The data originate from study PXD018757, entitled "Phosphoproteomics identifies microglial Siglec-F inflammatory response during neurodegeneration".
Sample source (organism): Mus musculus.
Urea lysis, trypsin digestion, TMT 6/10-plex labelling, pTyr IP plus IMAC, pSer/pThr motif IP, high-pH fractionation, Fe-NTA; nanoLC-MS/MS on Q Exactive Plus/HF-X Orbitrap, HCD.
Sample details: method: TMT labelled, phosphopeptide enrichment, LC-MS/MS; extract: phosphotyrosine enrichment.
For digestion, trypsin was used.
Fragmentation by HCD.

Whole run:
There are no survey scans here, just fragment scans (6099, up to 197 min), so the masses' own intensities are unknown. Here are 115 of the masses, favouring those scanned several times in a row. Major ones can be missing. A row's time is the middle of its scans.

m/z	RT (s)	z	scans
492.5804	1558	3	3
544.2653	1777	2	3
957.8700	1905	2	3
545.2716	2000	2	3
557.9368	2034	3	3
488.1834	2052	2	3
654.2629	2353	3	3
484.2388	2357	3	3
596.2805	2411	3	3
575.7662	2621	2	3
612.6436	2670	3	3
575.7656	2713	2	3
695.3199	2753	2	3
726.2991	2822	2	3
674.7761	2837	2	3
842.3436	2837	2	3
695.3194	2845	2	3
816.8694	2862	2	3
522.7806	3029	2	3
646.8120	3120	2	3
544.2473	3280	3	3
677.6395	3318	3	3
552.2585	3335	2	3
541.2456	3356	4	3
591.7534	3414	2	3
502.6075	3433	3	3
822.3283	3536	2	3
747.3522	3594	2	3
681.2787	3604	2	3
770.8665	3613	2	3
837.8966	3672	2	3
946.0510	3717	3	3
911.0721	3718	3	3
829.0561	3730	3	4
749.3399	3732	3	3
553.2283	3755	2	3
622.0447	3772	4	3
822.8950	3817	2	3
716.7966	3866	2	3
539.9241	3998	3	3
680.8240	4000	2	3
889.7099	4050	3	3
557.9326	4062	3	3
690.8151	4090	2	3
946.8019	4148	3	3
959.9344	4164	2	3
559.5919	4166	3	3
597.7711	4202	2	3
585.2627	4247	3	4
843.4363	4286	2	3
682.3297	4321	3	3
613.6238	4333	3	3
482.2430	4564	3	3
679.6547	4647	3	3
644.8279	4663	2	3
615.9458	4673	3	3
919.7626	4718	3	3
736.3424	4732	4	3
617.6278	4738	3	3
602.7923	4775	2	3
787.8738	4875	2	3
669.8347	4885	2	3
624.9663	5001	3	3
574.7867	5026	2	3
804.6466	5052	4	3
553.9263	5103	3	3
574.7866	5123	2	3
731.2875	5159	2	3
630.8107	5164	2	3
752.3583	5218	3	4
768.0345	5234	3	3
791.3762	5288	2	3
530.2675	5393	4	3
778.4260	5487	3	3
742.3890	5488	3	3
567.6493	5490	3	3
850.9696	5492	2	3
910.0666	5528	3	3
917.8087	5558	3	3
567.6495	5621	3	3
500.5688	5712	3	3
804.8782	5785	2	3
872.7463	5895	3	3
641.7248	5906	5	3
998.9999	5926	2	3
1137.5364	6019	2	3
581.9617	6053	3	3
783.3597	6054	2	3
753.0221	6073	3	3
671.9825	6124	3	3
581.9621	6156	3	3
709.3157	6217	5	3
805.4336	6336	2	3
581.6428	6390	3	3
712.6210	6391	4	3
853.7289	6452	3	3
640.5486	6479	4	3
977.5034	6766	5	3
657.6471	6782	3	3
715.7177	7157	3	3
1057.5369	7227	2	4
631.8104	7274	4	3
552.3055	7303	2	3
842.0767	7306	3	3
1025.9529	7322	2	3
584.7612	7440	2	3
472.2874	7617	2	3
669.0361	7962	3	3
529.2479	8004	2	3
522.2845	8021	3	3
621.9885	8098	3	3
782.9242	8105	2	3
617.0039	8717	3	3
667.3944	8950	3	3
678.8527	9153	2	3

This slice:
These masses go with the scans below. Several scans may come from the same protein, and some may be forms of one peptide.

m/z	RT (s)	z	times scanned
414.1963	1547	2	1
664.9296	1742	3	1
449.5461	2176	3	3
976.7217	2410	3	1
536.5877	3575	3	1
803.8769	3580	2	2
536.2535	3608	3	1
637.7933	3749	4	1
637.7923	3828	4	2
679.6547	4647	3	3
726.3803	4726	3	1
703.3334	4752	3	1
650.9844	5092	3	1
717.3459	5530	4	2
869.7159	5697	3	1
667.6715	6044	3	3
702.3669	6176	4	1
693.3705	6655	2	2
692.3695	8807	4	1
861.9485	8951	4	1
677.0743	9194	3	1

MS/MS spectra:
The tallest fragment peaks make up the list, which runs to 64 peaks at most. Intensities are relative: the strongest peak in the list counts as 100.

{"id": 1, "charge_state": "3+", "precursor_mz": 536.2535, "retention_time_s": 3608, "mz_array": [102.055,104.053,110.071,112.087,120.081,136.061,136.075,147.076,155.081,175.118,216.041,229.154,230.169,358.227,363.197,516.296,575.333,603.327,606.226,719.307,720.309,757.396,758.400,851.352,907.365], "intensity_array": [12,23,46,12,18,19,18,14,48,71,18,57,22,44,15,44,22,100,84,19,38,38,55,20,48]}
Interpreted peaks: {"104.053": "Imm-M", "112.087": "Imm-R-NH3", "136.075": "Imm-Y", "155.081": "int. PG", "175.118": "y(1)", "216.041": "Imm-Y(ph)", "230.169": "intact tag", "358.227": "b(1)", "363.197": "y(3)", "516.296": "b(3)", "575.333": "a(4)", "603.327": "b(4)", "606.226": "y(4)", "719.307": "y(5)", "757.396": "b(6)", "907.365": "y(7)"}
Candidate peptides:
* (+229.16)-QTGSPGMIY(+79.97)STR (99%)
From: Voltage-gated potassium channel subunit beta-2 (Kcnab2, P62482)

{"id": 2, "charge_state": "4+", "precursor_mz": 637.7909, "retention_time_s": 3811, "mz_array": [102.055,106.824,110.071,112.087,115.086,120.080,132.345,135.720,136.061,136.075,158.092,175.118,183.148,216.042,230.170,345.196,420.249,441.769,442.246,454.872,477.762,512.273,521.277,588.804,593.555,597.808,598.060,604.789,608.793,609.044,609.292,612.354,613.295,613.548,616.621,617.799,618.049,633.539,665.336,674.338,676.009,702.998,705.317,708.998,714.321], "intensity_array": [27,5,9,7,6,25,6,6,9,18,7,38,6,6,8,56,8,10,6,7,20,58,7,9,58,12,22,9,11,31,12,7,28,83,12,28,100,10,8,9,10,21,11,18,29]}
Interpreted peaks: {"102.055": "Imm-E", "112.087": "Imm-R-NH3", "136.075": "Imm-Y", "158.092": "y(1)-NH3", "175.118": "y(1)", "216.042": "Imm-Y(ph)", "230.170": "intact tag", "345.196": "b(1)", "420.249": "b(6)(2+)", "442.246": "b(2)", "477.762": "b(7)(2+)", "512.273": "b(8)-H3PO4(2+)", "612.354": "b(4)", "613.295": "parent-H3PO4(4+)", "633.539": "parent-NH3(4+)", "705.317": "y(11)-H2O(2+)", "714.321": "y(11)(2+)"}
Candidate peptides:
* (+229.16)-DPLGARDS(+79.97)PGRESQY(+79.97)QNLR (70%)
* (+229.16)-DPLGARDS(+79.97)PGRES(+79.97)QYQNLR (15%)
* something unlisted (15%)
From: IQ motif and SEC7 domain-containing protein 2 (Iqsec2, Q5DU25)

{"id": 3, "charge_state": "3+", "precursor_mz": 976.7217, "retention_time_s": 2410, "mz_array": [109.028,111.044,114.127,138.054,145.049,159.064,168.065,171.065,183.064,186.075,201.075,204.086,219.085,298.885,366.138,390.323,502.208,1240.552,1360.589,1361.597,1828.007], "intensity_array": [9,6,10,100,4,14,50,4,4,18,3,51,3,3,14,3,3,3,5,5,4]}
Interpreted peaks: no assignments
Candidate peptides: no confident match

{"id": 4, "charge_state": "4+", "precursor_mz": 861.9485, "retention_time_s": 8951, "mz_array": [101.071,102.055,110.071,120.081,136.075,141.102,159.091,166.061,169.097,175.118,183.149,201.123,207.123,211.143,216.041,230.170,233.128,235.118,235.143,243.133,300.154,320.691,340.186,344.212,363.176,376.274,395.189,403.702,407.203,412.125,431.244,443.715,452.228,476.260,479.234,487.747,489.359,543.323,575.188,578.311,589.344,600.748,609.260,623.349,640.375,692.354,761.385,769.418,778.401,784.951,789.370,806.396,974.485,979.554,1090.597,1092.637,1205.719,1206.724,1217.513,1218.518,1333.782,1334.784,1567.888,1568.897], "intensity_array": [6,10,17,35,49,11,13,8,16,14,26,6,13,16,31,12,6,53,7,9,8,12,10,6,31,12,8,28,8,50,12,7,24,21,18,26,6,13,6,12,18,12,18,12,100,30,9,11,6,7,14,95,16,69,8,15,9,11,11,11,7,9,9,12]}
Interpreted peaks: {"101.071": "Imm-Q", "102.055": "Imm-E", "110.071": "Imm-H", "120.081": "Imm-F", "136.075": "Imm-Y", "141.102": "int. PA-CO", "169.097": "int. PA", "175.118": "y(1)", "183.149": "int. LP-CO", "201.123": "int. SL", "207.123": "int. PH-CO", "211.143": "int. LP", "216.041": "Imm-Y(ph)", "230.170": "intact tag", "235.118": "int. PH", "243.133": "int. LE", "300.154": "int. LEG", "320.691": "y(6)(2+)", "340.186": "int. PLE", "344.212": "b(1)", "363.176": "int. PHQ", "412.125": "int. PAY(+79.97)", "431.244": "b(2)", "476.260": "int. PHQL", "543.323": "y(5)", "575.188": "int. PAY(+79.97)Y", "578.311": "b(3)", "589.344": "int. PHQLL", "623.349": "y(6)-NH3", "640.375": "y(6)", "692.354": "b(4)", "769.418": "y(7)", "778.401": "a(5)", "789.370": "b(5)-NH3", "806.396": "b(5)", "974.485": "b(7)", "979.554": "y(9)", "1092.637": "y(10)", "1205.719": "y(11)", "1206.724": "y(11)+i", "1217.513": "b(8)", "1218.518": "b(8)+i", "1333.782": "y(12)", "1334.784": "y(12)+i", "1567.888": "y(14)", "1568.897": "y(14)+i"}
Candidate peptides:
* (+229.16)-NSFNNPAY(+79.97)YVLEGVPHQLLPLEPPSLAR (90%)
From: Phosphatidylinositol 3,4,5-trisphosphate 5-phosphatase 2 (Inppl1, Q6P549)

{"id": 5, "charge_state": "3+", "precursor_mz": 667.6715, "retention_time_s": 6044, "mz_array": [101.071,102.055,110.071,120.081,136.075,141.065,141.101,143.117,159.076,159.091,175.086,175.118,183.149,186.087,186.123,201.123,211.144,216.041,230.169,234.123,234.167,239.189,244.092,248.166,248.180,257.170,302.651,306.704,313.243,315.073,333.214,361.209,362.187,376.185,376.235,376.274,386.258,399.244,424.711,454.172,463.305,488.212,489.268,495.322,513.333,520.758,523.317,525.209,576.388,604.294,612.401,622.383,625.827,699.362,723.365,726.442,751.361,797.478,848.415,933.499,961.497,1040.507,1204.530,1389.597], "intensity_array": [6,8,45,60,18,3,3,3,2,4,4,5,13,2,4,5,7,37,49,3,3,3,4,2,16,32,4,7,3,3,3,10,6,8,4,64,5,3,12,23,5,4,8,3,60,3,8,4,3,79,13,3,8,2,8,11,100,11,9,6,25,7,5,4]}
Interpreted peaks: {"101.071": "Imm-Q", "110.071": "Imm-H", "120.081": "Imm-F", "136.075": "Imm-Y", "183.149": "int. PI-CO", "186.087": "int. AN", "211.144": "int. PI", "216.041": "Imm-Y(ph)", "230.169": "intact tag", "244.092": "int. QD", "257.170": "y(2)(2+)", "306.704": "y(3)(2+)", "315.073": "int. Y(+79.97)A", "333.214": "a(1)", "361.209": "b(1)", "376.274": "y(1)", "399.244": "y(5)(2+)", "454.172": "int. PIY(+79.97)", "488.212": "int. QDFP", "489.268": "b(2)", "495.322": "y(2)-H2O", "513.333": "y(2)", "520.758": "y(6)(2+)", "525.209": "int. PIY(+79.97)A", "604.294": "b(3)", "612.401": "y(3)", "625.827": "y(8)(2+)", "699.362": "y(9)(2+)", "723.365": "a(4)", "726.442": "y(4)", "751.361": "b(4)", "797.478": "y(5)", "848.415": "b(5)", "933.499": "a(6)", "961.497": "b(6)", "1040.507": "y(6)", "1204.530": "b(7)", "1389.597": "b(9)"}
Candidate peptides:
* (+229.16)-MQDFPIY(+79.97)ANVHK(+229.16) (99%)
From: Arf-GAP with Rho-GAP domain, ANK repeat and PH domain-containing protein 2 (Arap2, Q8BZ05)

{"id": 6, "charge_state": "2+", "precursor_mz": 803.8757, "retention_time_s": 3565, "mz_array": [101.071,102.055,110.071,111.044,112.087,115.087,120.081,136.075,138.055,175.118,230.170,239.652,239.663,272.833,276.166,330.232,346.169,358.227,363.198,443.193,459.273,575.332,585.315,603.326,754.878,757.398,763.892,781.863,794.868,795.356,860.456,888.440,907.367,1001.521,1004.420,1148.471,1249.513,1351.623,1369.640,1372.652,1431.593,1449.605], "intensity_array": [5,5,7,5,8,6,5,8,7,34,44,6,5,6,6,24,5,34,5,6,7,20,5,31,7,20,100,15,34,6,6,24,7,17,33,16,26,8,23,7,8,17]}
Same neutral mass as scan 1, at another charge. The peaks in common include scan 1's b(1), b(4), b(6), y(1), y(3) and y(7).
Interpreted peaks: {"101.071": "Imm-Q", "112.087": "Imm-R-NH3", "136.075": "Imm-Y", "175.118": "y(1)", "230.170": "intact tag", "276.166": "y(2)", "330.232": "a(1)", "346.169": "y(3)-NH3", "358.227": "b(1)", "363.198": "y(3)", "459.273": "b(2)", "575.332": "a(4)", "585.315": "b(4)-H2O", "603.326": "b(4)", "754.878": "parent-H3PO4(2+)", "757.398": "b(6)", "794.868": "parent-H2O(2+)", "795.356": "parent-NH3(2+)", "888.440": "b(7)", "907.367": "y(7)", "1001.521": "b(8)", "1004.420": "y(8)", "1148.471": "y(10)", "1249.513": "y(11)"}
Candidate peptides:
* (+229.16)-QTGSPGMIY(+79.97)STR (99%)
From: Voltage-gated potassium channel subunit beta-2 (Kcnab2, P62482)

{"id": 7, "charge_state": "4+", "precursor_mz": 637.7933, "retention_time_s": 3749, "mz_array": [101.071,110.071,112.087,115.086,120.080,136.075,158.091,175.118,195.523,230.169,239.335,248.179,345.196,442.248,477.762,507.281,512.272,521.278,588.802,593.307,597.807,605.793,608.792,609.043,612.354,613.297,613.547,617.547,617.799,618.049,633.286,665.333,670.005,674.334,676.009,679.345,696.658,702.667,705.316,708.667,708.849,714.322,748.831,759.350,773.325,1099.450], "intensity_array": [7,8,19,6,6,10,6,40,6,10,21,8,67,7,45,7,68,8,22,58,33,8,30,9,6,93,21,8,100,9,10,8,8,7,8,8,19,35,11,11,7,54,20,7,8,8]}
Interpreted peaks: {"101.071": "Imm-Q", "112.087": "Imm-R-NH3", "136.075": "Imm-Y", "158.091": "y(1)-NH3", "175.118": "y(1)", "230.169": "intact tag", "345.196": "b(1)", "442.248": "b(2)", "477.762": "b(7)(2+)", "512.272": "b(8)-H3PO4(2+)", "612.354": "b(4)", "613.297": "parent-H3PO4(4+)", "613.547": "parent-H3PO4(4+)+i", "633.286": "parent-H2O(4+)", "705.316": "y(11)-H2O(2+)", "714.322": "y(11)(2+)", "748.831": "y(12)-H3PO4(2+)", "773.325": "y(5)", "1099.450": "y(8)-H2O"}
Candidate peptides:
* (+229.16)-DPLGARDS(+79.97)PGRESQY(+79.97)QNLR (85%)
* something unlisted (15%)
From: IQ motif and SEC7 domain-containing protein 2 (Iqsec2, Q5DU25)

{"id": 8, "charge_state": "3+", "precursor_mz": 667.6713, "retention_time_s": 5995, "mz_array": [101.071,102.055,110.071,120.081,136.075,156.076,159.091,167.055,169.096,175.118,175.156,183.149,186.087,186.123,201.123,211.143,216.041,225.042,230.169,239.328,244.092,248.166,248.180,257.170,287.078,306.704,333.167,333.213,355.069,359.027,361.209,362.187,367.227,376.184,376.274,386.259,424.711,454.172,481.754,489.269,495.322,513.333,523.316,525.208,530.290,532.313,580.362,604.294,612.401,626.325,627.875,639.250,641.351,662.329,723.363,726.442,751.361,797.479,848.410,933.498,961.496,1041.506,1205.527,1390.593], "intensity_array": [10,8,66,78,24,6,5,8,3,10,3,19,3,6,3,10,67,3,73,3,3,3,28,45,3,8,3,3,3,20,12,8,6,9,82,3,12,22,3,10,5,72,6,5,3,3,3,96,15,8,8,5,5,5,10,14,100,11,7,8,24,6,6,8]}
The same precursor as scan 5. The peaks in common include scan 5's b(6), y(1), y(2), y(2)(2+), y(3), y(3)(2+), y(4) and y(5).
Interpreted peaks: {"101.071": "Imm-Q", "110.071": "Imm-H", "120.081": "Imm-F", "136.075": "Imm-Y", "183.149": "int. PI-CO", "186.087": "int. AN", "211.143": "int. PI", "216.041": "Imm-Y(ph)", "230.169": "intact tag", "244.092": "int. QD", "257.170": "y(2)(2+)", "306.704": "y(3)(2+)", "333.213": "a(1)", "361.209": "b(1)", "376.274": "y(1)", "454.172": "int. PIY(+79.97)", "489.269": "b(2)", "495.322": "y(2)-H2O", "513.333": "y(2)", "525.208": "int. PIY(+79.97)A", "604.294": "b(3)", "612.401": "y(3)", "639.250": "int. PIY(+79.97)AN", "723.363": "a(4)", "726.442": "y(4)", "751.361": "b(4)", "797.479": "y(5)", "848.410": "b(5)", "933.498": "a(6)", "961.496": "b(6)"}
Candidate peptides:
* (+229.16)-MQDFPIY(+79.97)ANVHK(+229.16) (99%)
From: Arf-GAP with Rho-GAP domain, ANK repeat and PH domain-containing protein 2 (Arap2, Q8BZ05)

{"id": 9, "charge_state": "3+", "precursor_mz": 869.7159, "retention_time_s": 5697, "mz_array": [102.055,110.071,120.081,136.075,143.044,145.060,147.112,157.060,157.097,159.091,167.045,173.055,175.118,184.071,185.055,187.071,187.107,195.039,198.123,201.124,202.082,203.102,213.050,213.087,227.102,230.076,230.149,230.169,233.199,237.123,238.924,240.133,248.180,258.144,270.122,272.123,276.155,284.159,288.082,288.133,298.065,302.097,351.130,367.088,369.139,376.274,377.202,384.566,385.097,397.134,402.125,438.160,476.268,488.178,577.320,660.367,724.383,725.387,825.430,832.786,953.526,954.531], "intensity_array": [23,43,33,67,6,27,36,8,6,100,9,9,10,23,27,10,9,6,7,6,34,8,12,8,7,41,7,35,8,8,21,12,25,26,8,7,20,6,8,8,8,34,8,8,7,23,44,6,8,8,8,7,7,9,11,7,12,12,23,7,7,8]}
Interpreted peaks: no assignments
Candidate peptides: unidentified

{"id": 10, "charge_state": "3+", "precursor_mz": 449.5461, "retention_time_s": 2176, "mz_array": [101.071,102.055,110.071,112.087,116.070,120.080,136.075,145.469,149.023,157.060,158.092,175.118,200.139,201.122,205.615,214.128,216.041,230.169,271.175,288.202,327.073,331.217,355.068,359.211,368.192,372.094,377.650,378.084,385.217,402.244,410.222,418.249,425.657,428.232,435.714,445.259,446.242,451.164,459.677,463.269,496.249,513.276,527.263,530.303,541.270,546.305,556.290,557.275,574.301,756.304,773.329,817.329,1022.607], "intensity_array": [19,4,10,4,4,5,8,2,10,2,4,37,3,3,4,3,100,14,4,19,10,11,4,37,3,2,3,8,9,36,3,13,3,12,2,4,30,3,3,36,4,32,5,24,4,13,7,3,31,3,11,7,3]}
Interpreted peaks: {"101.071": "Imm-Q", "102.055": "Imm-E", "112.087": "Imm-R-NH3", "136.075": "Imm-Y", "158.092": "y(1)-NH3", "175.118": "y(1)", "216.041": "Imm-Y(ph)", "230.169": "intact tag", "271.175": "y(2)-NH3", "288.202": "y(2)", "331.217": "a(1)", "359.211": "b(1)", "372.094": "int. QY(+79.97)", "385.217": "y(3)-NH3", "402.244": "y(3)", "418.249": "a(2)", "428.232": "b(2)-H2O", "446.242": "b(2)", "513.276": "y(4)-NH3", "530.303": "y(4)", "546.305": "a(3)", "556.290": "b(3)-H2O", "557.275": "b(3)-NH3", "574.301": "b(3)", "756.304": "y(5)-NH3", "773.329": "y(5)", "817.329": "b(4)"}
Candidate peptides:
* (+229.16)-ESQY(+79.97)QNLR (99%)
From: IQ motif and SEC7 domain-containing protein 2 (Iqsec2, Q5DU25)

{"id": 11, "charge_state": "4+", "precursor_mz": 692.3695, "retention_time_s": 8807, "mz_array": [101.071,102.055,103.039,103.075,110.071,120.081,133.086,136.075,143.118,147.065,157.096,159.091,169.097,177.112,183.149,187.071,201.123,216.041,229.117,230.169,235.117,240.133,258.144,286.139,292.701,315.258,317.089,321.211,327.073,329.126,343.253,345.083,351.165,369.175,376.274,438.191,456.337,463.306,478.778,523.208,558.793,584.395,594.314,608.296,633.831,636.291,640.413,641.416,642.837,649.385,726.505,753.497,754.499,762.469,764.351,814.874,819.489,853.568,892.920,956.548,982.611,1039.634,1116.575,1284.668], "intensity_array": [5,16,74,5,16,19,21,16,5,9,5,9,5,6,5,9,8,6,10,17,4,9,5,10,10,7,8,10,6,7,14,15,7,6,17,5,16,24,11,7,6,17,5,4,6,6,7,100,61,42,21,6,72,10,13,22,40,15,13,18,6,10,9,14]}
Interpreted peaks: {"101.071": "Imm-Q", "102.055": "Imm-E", "110.071": "Imm-H", "136.075": "Imm-Y", "157.096": "int. GV", "159.091": "Imm-W", "169.097": "int. PA", "187.071": "int. EG", "201.123": "int. VT", "216.041": "Imm-Y(ph)", "229.117": "int. VE", "230.169": "intact tag", "240.133": "int. GVT-H2O", "258.144": "int. GVT", "286.139": "int. VEG", "315.258": "a(1)", "317.089": "int. TY(+79.97)-CO", "327.073": "int. TY(+79.97)-H2O", "329.126": "int. PAC(+57.02)", "343.253": "b(1)", "345.083": "int. TY(+79.97)", "376.274": "y(1)", "456.337": "b(2)", "463.306": "y(2)", "478.778": "y(6)(2+)", "523.208": "int. PAC(+57.02)HG", "558.793": "y(7)(2+)", "584.395": "b(3)", "594.314": "y(8)(2+)", "633.831": "y(9)-H2O(2+)", "636.291": "int. PAC(+57.02)HGI", "641.416": "b(4)", "642.837": "y(9)(2+)", "649.385": "y(3)", "726.505": "a(5)", "754.499": "b(5)", "762.469": "y(4)", "764.351": "y(10)(2+)", "814.874": "y(11)(2+)", "819.489": "y(5)", "853.568": "b(6)", "892.920": "y(13)(2+)", "956.548": "y(6)", "982.611": "b(7)", "1039.634": "b(8)", "1116.575": "y(7)", "1284.668": "y(9)"}
Candidate peptides:
* (+229.16)-ILQGLVEGVTY(+79.97)PAC(+57.02)HGIWSK(+229.16) (90%)
From: Vesicular glutamate transporter 1 (Slc17a7, Q3TXX4) (or a close relative)

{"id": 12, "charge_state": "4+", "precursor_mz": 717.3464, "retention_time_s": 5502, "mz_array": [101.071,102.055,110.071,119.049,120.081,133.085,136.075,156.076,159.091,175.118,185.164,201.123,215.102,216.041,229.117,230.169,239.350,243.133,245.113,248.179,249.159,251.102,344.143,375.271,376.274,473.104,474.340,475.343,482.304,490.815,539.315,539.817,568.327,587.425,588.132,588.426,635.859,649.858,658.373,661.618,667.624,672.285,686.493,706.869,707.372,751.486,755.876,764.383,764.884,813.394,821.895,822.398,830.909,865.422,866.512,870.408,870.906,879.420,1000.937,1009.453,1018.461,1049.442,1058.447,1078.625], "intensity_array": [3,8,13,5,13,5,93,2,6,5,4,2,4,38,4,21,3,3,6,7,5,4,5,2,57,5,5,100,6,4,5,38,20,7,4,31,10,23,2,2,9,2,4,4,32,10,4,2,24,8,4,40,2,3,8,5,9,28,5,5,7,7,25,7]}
Interpreted peaks: {"136.075": "Imm-Y", "216.041": "Imm-Y(ph)", "230.169": "intact tag", "376.274": "y(1)", "473.104": "int. DNY(+79.97)", "475.343": "y(2)", "482.304": "b(4)(2+)", "539.817": "b(5)(2+)", "568.327": "b(6)(2+)", "587.425": "b(1)", "588.132": "int. DDNY(+79.97)", "588.426": "y(3)", "649.858": "b(7)(2+)", "686.493": "b(2)", "707.372": "b(8)(2+)", "751.486": "y(4)", "755.876": "b(9)-H2O(2+)", "764.884": "b(9)(2+)", "813.394": "b(10)-H2O(2+)", "822.398": "b(10)(2+)", "866.512": "y(5)", "870.408": "b(11)-H2O(2+)", "870.906": "b(11)-NH3(2+)", "879.420": "b(11)(2+)", "1000.937": "b(12)(2+)", "1049.442": "b(13)-H2O(2+)", "1058.447": "b(13)(2+)", "1078.625": "b(5)"}
Candidate peptides:
* (+229.16)-K(+229.16)VYNDGYDDDNY(+79.97)DYIVK(+229.16) (99%)
From: Dual specificity tyrosine-phosphorylation-regulated kinase 1A (Dyrk1a, Q61214)

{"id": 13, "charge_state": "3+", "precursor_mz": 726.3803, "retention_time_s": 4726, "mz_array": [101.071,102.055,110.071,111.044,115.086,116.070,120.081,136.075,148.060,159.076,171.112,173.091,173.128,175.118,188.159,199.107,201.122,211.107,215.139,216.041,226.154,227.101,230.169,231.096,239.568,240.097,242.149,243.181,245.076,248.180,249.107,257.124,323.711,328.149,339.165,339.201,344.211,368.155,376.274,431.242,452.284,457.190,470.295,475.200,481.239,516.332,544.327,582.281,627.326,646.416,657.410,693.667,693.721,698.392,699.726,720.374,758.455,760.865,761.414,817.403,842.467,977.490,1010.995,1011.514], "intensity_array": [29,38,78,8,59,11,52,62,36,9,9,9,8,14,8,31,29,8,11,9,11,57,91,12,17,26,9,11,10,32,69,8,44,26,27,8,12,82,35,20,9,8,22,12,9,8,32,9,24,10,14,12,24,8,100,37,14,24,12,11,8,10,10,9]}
Interpreted peaks: {"101.071": "Imm-Q", "136.075": "Imm-Y", "216.041": "Imm-Y(ph)", "230.169": "intact tag", "323.711": "y(3)(2+)", "344.211": "b(1)", "376.274": "y(1)", "431.242": "b(2)", "516.332": "a(3)", "544.327": "b(3)", "646.416": "y(3)", "657.410": "b(4)", "693.721": "parent-H3PO4(3+)", "720.374": "parent-H2O(3+)", "758.455": "b(5)", "760.865": "y(10)(2+)", "817.403": "y(11)(2+)"}
Candidate peptides:
* (+229.16)-NSILTQSSIY(+79.97)DNRK(+229.16) (95%)
From: Arf-GAP with Rho-GAP domain, ANK repeat and PH domain-containing protein 2 (Arap2, Q8BZ05)

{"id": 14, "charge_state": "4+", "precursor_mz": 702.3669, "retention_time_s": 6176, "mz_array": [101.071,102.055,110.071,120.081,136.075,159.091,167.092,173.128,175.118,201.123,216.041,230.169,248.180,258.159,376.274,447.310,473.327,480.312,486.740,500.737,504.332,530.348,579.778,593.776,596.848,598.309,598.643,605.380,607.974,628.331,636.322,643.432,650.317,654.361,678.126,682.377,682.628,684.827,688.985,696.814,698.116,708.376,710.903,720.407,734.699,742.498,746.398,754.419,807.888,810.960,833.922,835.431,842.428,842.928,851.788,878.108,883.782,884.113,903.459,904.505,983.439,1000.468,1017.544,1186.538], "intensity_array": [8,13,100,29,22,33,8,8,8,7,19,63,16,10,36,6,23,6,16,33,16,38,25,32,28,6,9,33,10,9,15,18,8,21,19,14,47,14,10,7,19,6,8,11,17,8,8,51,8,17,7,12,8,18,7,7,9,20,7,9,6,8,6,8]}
Interpreted peaks: {"102.055": "Imm-E", "136.075": "Imm-Y", "159.091": "Imm-W", "173.128": "int. IS-CO", "201.123": "int. IS", "216.041": "Imm-Y(ph)", "230.169": "intact tag", "258.159": "b(2)(2+)", "376.274": "y(1)", "447.310": "y(2)", "500.737": "b(5)(2+)", "504.332": "y(3)", "593.776": "b(6)(2+)", "596.848": "y(7)(2+)", "605.380": "y(4)", "650.317": "b(7)(2+)", "654.361": "y(8)(2+)", "684.827": "b(8)-H2O(2+)", "698.116": "parent-NH3(4+)", "710.903": "y(9)(2+)", "720.407": "y(5)", "734.699": "b(13)(3+)", "754.419": "y(10)(2+)", "807.888": "b(10)(2+)", "810.960": "y(11)(2+)", "835.431": "y(6)", "983.439": "b(5)-NH3", "1000.468": "b(5)", "1186.538": "b(6)"}
Candidate peptides:
* (+229.16)-ERLY(+79.97)EWISIDK(+229.16)DDTGAK(+229.16) (99%)
From: Phosphatidylinositol 3,4,5-trisphosphate 5-phosphatase 2 (Inppl1, Q6P549)

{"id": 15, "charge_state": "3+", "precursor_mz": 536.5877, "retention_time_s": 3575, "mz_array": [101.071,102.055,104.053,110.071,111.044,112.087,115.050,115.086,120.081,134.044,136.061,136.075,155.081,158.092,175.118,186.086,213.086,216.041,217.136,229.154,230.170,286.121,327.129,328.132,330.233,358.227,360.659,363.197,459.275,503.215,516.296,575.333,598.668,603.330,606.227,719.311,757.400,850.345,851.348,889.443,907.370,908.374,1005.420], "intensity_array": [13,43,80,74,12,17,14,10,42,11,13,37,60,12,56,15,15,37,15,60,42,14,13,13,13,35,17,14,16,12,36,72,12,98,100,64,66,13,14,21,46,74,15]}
Interpreted peaks: {"101.071": "Imm-Q", "104.053": "Imm-M", "112.087": "Imm-R-NH3", "136.075": "Imm-Y", "155.081": "int. PG", "158.092": "y(1)-NH3", "175.118": "y(1)", "216.041": "Imm-Y(ph)", "230.170": "intact tag", "286.121": "int. PGM", "330.233": "a(1)", "358.227": "b(1)", "363.197": "y(3)", "459.275": "b(2)", "516.296": "b(3)", "575.333": "a(4)", "603.330": "b(4)", "606.227": "y(4)", "719.311": "y(5)", "757.400": "b(6)", "850.345": "y(6)", "851.348": "y(6)+i", "907.370": "y(7)", "908.374": "y(7)+i"}
Candidate peptides:
* (+229.16)-QTGSPGMIY(+79.97)STR at M+1 (99%)
From: Voltage-gated potassium channel subunit beta-2 (Kcnab2, P62482)

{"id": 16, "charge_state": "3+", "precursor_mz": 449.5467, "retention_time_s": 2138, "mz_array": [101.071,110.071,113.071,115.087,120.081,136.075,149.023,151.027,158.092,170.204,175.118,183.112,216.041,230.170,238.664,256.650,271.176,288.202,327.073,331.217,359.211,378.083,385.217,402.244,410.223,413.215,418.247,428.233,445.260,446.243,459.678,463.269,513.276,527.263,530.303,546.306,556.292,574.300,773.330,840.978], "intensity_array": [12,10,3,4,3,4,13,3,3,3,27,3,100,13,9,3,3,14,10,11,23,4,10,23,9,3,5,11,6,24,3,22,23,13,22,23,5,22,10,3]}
The same precursor as scan 10. The peaks in common include that scan's b(1), b(2), b(3), y(1), y(2), y(3), y(4) and y(5).
Interpreted peaks: {"101.071": "Imm-Q", "136.075": "Imm-Y", "158.092": "y(1)-NH3", "175.118": "y(1)", "216.041": "Imm-Y(ph)", "230.170": "intact tag", "271.176": "y(2)-NH3", "288.202": "y(2)", "331.217": "a(1)", "359.211": "b(1)", "385.217": "y(3)-NH3", "402.244": "y(3)", "418.247": "a(2)", "428.233": "b(2)-H2O", "446.243": "b(2)", "513.276": "y(4)-NH3", "530.303": "y(4)", "546.306": "a(3)", "556.292": "b(3)-H2O", "574.300": "b(3)", "773.330": "y(5)"}
Candidate peptides:
* (+229.16)-ESQY(+79.97)QNLR (99%)
From: IQ motif and SEC7 domain-containing protein 2 (Iqsec2, Q5DU25)

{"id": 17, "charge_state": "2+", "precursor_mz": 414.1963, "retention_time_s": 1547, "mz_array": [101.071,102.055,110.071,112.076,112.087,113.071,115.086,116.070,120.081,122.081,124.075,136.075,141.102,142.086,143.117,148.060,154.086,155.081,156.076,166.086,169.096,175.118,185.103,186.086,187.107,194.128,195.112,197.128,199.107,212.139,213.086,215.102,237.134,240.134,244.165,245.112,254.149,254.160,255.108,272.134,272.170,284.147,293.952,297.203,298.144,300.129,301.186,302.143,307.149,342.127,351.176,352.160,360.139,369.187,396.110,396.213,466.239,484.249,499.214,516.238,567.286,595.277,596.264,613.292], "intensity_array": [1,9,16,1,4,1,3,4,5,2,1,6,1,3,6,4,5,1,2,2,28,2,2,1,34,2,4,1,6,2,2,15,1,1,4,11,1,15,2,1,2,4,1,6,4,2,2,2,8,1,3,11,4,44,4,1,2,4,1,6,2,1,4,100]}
Interpreted peaks: no assignments
Candidate peptides: unassigned

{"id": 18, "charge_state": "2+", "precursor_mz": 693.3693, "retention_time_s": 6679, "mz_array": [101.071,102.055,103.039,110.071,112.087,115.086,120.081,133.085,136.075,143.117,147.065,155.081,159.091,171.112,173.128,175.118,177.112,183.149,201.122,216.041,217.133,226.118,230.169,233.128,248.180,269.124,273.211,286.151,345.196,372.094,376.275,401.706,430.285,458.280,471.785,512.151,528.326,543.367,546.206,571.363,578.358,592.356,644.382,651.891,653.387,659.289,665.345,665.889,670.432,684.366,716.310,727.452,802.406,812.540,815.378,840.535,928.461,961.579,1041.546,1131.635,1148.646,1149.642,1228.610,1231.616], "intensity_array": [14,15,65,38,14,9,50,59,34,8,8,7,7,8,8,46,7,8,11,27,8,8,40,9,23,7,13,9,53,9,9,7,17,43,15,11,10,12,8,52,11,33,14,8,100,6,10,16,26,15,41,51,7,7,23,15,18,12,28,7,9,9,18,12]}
Interpreted peaks: {"101.071": "Imm-Q", "112.087": "Imm-R-NH3", "136.075": "Imm-Y", "175.118": "y(1)", "216.041": "Imm-Y(ph)", "230.169": "intact tag", "286.151": "y(2)-NH3", "345.196": "b(1)", "430.285": "a(2)", "458.280": "b(2)", "543.367": "a(3)", "546.206": "y(3)", "571.363": "b(3)", "644.382": "parent-H3PO4(2+)", "659.289": "y(4)", "670.432": "b(4)", "684.366": "parent-H2O(2+)", "716.310": "y(5)", "727.452": "b(5)", "812.540": "a(6)", "815.378": "y(6)", "840.535": "b(6)", "928.461": "y(7)", "1041.546": "y(8)"}
Candidate peptides:
* (+229.16)-DLLVGIY(+79.97)QR (99%)
From: IQ motif and SEC7 domain-containing protein 2 (Iqsec2, Q5DU25)

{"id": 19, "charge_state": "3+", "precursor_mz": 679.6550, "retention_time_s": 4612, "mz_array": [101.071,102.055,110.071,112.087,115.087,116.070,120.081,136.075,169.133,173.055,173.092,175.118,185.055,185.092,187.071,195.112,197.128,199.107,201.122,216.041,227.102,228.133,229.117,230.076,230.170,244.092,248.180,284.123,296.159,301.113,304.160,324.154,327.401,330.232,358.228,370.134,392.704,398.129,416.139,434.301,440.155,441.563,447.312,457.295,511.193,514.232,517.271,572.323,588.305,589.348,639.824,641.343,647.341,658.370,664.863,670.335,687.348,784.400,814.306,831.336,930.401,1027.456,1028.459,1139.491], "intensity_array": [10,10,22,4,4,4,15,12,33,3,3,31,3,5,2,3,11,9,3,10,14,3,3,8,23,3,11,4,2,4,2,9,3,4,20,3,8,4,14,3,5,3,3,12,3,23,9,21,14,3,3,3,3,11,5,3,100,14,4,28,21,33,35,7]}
Interpreted peaks: {"101.071": "Imm-Q", "102.055": "Imm-E", "112.087": "Imm-R-NH3", "136.075": "Imm-Y", "169.133": "int. PV-CO", "175.118": "y(1)", "195.112": "int. PP", "197.128": "int. PV", "199.107": "int. PE-CO", "201.122": "int. VE-CO", "216.041": "Imm-Y(ph)", "227.102": "int. PE", "229.117": "int. VE", "230.170": "intact tag", "304.160": "y(2)", "324.154": "int. PPE", "330.232": "a(1)", "358.228": "b(1)", "440.155": "int. PVY(+79.97)", "457.295": "b(2)", "511.193": "int. PVY(+79.97)A", "514.232": "y(8)(2+)", "517.271": "y(4)", "572.323": "b(3)", "588.305": "y(5)", "687.348": "b(4)", "784.400": "b(5)", "814.306": "y(6)-NH3", "831.336": "y(6)", "930.401": "y(7)", "1027.456": "y(8)", "1028.459": "y(8)+i"}
Candidate peptides:
* (+229.16)-QVDDPPEPVY(+79.97)ANVER (99%)
From: Isoform 2 of Rho GTPase-activating protein 27 (Arhgap27, A2AB59-2) (or a close relative)

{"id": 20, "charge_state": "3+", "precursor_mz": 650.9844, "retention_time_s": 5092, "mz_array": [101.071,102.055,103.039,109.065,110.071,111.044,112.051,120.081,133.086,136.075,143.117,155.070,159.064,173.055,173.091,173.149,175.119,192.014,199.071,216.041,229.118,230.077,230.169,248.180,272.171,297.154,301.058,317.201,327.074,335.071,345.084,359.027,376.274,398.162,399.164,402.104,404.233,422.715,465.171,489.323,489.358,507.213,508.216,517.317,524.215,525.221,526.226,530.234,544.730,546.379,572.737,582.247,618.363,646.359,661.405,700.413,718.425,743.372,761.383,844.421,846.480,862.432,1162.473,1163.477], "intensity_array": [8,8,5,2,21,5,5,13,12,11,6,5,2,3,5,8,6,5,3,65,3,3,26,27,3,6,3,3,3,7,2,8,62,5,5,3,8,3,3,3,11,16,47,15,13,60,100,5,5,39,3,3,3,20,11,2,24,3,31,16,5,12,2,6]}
Interpreted peaks: {"102.055": "Imm-E", "136.075": "Imm-Y", "216.041": "Imm-Y(ph)", "230.077": "int. GDG", "230.169": "intact tag", "317.201": "b(1)", "376.274": "y(1)", "402.104": "int. TY(+79.97)G", "404.233": "b(2)", "489.323": "a(3)", "489.358": "y(2)", "517.317": "b(3)", "546.379": "y(3)", "618.363": "a(4)", "646.359": "b(4)", "661.405": "y(4)", "700.413": "y(5)-H2O", "718.425": "y(5)", "743.372": "b(5)-H2O", "761.383": "b(5)", "844.421": "b(6)-H2O", "846.480": "y(7)", "862.432": "b(6)", "1162.473": "b(8)"}
Candidate peptides:
* (+229.16)-SSLEDTY(+79.97)GAGDGLK(+229.16) (95%)
From: IQ motif and SEC7 domain-containing protein 2 (Iqsec2, Q5DU25)

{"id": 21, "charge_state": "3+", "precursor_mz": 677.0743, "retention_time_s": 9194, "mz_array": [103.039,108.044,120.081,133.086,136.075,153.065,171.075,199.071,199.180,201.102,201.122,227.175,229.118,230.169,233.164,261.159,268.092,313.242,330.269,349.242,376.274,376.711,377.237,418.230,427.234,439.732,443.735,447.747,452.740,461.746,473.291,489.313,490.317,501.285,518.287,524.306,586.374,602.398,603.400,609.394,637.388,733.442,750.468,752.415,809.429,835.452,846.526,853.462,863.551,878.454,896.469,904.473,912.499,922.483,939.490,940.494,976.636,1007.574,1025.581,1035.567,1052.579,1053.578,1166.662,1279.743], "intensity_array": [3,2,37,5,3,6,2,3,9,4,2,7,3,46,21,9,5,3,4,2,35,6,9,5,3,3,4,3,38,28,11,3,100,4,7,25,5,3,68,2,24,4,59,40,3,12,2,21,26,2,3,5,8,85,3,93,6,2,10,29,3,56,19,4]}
Interpreted peaks: {"120.081": "Imm-F", "199.180": "int. II-CO", "201.122": "int. SI", "227.175": "int. II", "229.118": "int. ID", "230.169": "intact tag", "233.164": "int. FI-CO", "261.159": "int. FI", "349.242": "a(1)", "376.274": "y(1)", "377.237": "b(1)", "473.291": "y(2)-NH3", "490.317": "y(2)", "524.306": "b(2)", "586.374": "y(3)-NH3", "603.400": "y(3)", "609.394": "a(3)", "637.388": "b(3)", "733.442": "y(4)-NH3", "750.468": "y(4)", "752.415": "b(4)", "835.452": "b(5)-H2O", "846.526": "y(5)-NH3", "853.462": "b(5)", "863.551": "y(5)", "912.499": "a(6)", "922.483": "b(6)-H2O", "940.494": "b(6)", "976.636": "y(6)", "1025.581": "a(7)", "1035.567": "b(7)-H2O", "1053.578": "b(7)", "1166.662": "b(8)", "1279.743": "b(9)"}
Candidate peptides:
* (+229.16)-FFIDTSIILFLNK(+229.16) (99%)
From: Guanine nucleotide-binding protein G(o) subunit alpha (Gnao1, P18872)

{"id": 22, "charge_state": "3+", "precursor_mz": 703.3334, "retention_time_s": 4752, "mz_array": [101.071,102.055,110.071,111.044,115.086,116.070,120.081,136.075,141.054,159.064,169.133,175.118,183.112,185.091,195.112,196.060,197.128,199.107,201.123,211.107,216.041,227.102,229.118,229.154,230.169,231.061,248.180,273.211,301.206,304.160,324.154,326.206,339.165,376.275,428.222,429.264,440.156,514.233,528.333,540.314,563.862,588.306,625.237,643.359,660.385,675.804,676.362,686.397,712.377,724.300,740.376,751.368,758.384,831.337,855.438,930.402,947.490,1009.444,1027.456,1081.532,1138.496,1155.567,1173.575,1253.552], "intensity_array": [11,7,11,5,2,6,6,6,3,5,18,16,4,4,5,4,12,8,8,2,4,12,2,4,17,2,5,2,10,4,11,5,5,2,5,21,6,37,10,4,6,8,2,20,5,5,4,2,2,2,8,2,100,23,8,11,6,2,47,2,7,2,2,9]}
Against scan 19, this peptide measures about 71.04 Da heavier. Shared peaks include that scan's y(1), y(2), y(5), y(6), y(7), y(8) and y(8)(2+). Shifted by that mass: scan 19's b(1) to 429.264 (b(2) here), b(2) to 528.333 (b(3) here), b(3) to 643.359 (b(4) here), b(4) to 758.384 (b(5) here), b(5) to 855.438 (b(6) here).
Interpreted peaks: {"101.071": "Imm-Q", "102.055": "Imm-E", "136.075": "Imm-Y", "169.133": "int. PV-CO", "175.118": "y(1)", "195.112": "int. PP", "197.128": "int. PV", "199.107": "int. PE-CO", "201.123": "int. VE-CO", "211.107": "int. VE-H2O", "216.041": "Imm-Y(ph)", "227.102": "int. PE", "229.118": "int. VE", "230.169": "intact tag", "231.061": "int. DD", "273.211": "a(1)", "301.206": "b(1)", "304.160": "y(2)", "324.154": "int. PPE", "429.264": "b(2)", "440.156": "int. PVY(+79.97)", "514.233": "y(8)(2+)", "528.333": "b(3)", "588.306": "y(5)", "625.237": "int. PVY(+79.97)AN", "643.359": "b(4)", "675.804": "y(11)(2+)", "724.300": "int. PVY(+79.97)ANV", "740.376": "b(5)-H2O", "758.384": "b(5)", "831.337": "y(6)", "855.438": "b(6)", "930.402": "y(7)", "1009.444": "y(8)-H2O", "1027.456": "y(8)", "1081.532": "b(8)", "1138.496": "y(9)-H2O", "1253.552": "y(10)"}
Candidate peptides:
* (+229.16)-AQVDDPPEPVY(+79.97)ANVER (99%)
From: Isoform 2 of Rho GTPase-activating protein 27 (Arhgap27, A2AB59-2)

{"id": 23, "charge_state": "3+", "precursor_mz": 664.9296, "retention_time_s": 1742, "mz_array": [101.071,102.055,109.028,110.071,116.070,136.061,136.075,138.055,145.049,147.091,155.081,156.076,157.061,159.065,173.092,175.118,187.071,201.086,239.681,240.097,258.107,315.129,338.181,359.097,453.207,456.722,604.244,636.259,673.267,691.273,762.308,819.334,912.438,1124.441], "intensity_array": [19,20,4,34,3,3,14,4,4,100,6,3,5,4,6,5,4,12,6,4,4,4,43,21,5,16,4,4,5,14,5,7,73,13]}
Interpreted peaks: no assignments
Candidate peptides: unknown

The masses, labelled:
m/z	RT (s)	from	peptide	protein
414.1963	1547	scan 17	no label	-
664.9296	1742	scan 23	no label	-
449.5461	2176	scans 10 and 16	(+229.16)-ESQY(+79.97)QNLR	Iqsec2
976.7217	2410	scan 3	no label	-
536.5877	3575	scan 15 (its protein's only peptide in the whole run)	(+229.16)-QTGSPGMIY(+79.97)STR at M+1	Kcnab2 (rests on one peptide)
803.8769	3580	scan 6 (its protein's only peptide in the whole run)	(+229.16)-QTGSPGMIY(+79.97)STR	Kcnab2 (rests on one peptide)
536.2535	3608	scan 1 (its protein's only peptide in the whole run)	(+229.16)-QTGSPGMIY(+79.97)STR	Kcnab2 (rests on one peptide)
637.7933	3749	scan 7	(+229.16)-DPLGARDS(+79.97)PGRESQY(+79.97)QNLR	Iqsec2
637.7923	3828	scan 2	(+229.16)-DPLGARDS(+79.97)PGRESQY(+79.97)QNLR (site uncertain)	Iqsec2
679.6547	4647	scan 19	(+229.16)-QVDDPPEPVY(+79.97)ANVER	Arhgap27 (or a close relative)
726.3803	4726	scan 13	(+229.16)-NSILTQSSIY(+79.97)DNRK(+229.16)	Arap2
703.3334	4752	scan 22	(+229.16)-AQVDDPPEPVY(+79.97)ANVER	Arhgap27
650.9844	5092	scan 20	(+229.16)-SSLEDTY(+79.97)GAGDGLK(+229.16)	Iqsec2
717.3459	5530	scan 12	(+229.16)-K(+229.16)VYNDGYDDDNY(+79.97)DYIVK(+229.16)	Dyrk1a
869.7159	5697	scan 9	no label	-
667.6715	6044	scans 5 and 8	(+229.16)-MQDFPIY(+79.97)ANVHK(+229.16)	Arap2
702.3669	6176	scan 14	(+229.16)-ERLY(+79.97)EWISIDK(+229.16)DDTGAK(+229.16)	Inppl1
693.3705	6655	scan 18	(+229.16)-DLLVGIY(+79.97)QR	Iqsec2
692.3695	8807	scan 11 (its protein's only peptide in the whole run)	(+229.16)-ILQGLVEGVTY(+79.97)PAC(+57.02)HGIWSK(+229.16)	Slc17a7 (or a close relative) (rests on one peptide)
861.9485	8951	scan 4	(+229.16)-NSFNNPAY(+79.97)YVLEGVPHQLLPLEPPSLAR	Inppl1
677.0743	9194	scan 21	(+229.16)-FFIDTSIILFLNK(+229.16)	Gnao1

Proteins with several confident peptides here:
- Scans 2, 7, 10, 16, 18 and 20: 4 peptides of IQ motif and SEC7 domain-containing protein 2 (Iqsec2, Q5DU25). These scans cover residues 75-93, 917-925 and 1113-1126 of its 1478 residues.
- Scans 4 and 14: 2 peptides of Phosphatidylinositol 3,4,5-trisphosphate 5-phosphatase 2 (Inppl1, Q6P549). These scans cover residues 884-900 and 980-1007 of its 1257 residues.
- Scans 5, 8 and 13: 2 peptides of Arf-GAP with Rho-GAP domain, ANK repeat and PH domain-containing protein 2 (Arap2, Q8BZ05). These scans cover residues 71-82 and 369-382 of its 1703 residues.
- Scans 19 and 22: 2 peptides of Isoform 2 of Rho GTPase-activating protein 27 (Arhgap27, A2AB59-2). These scans cover residues 18-33 of its 670 residues. 1 of the peptides could also come from a close relative.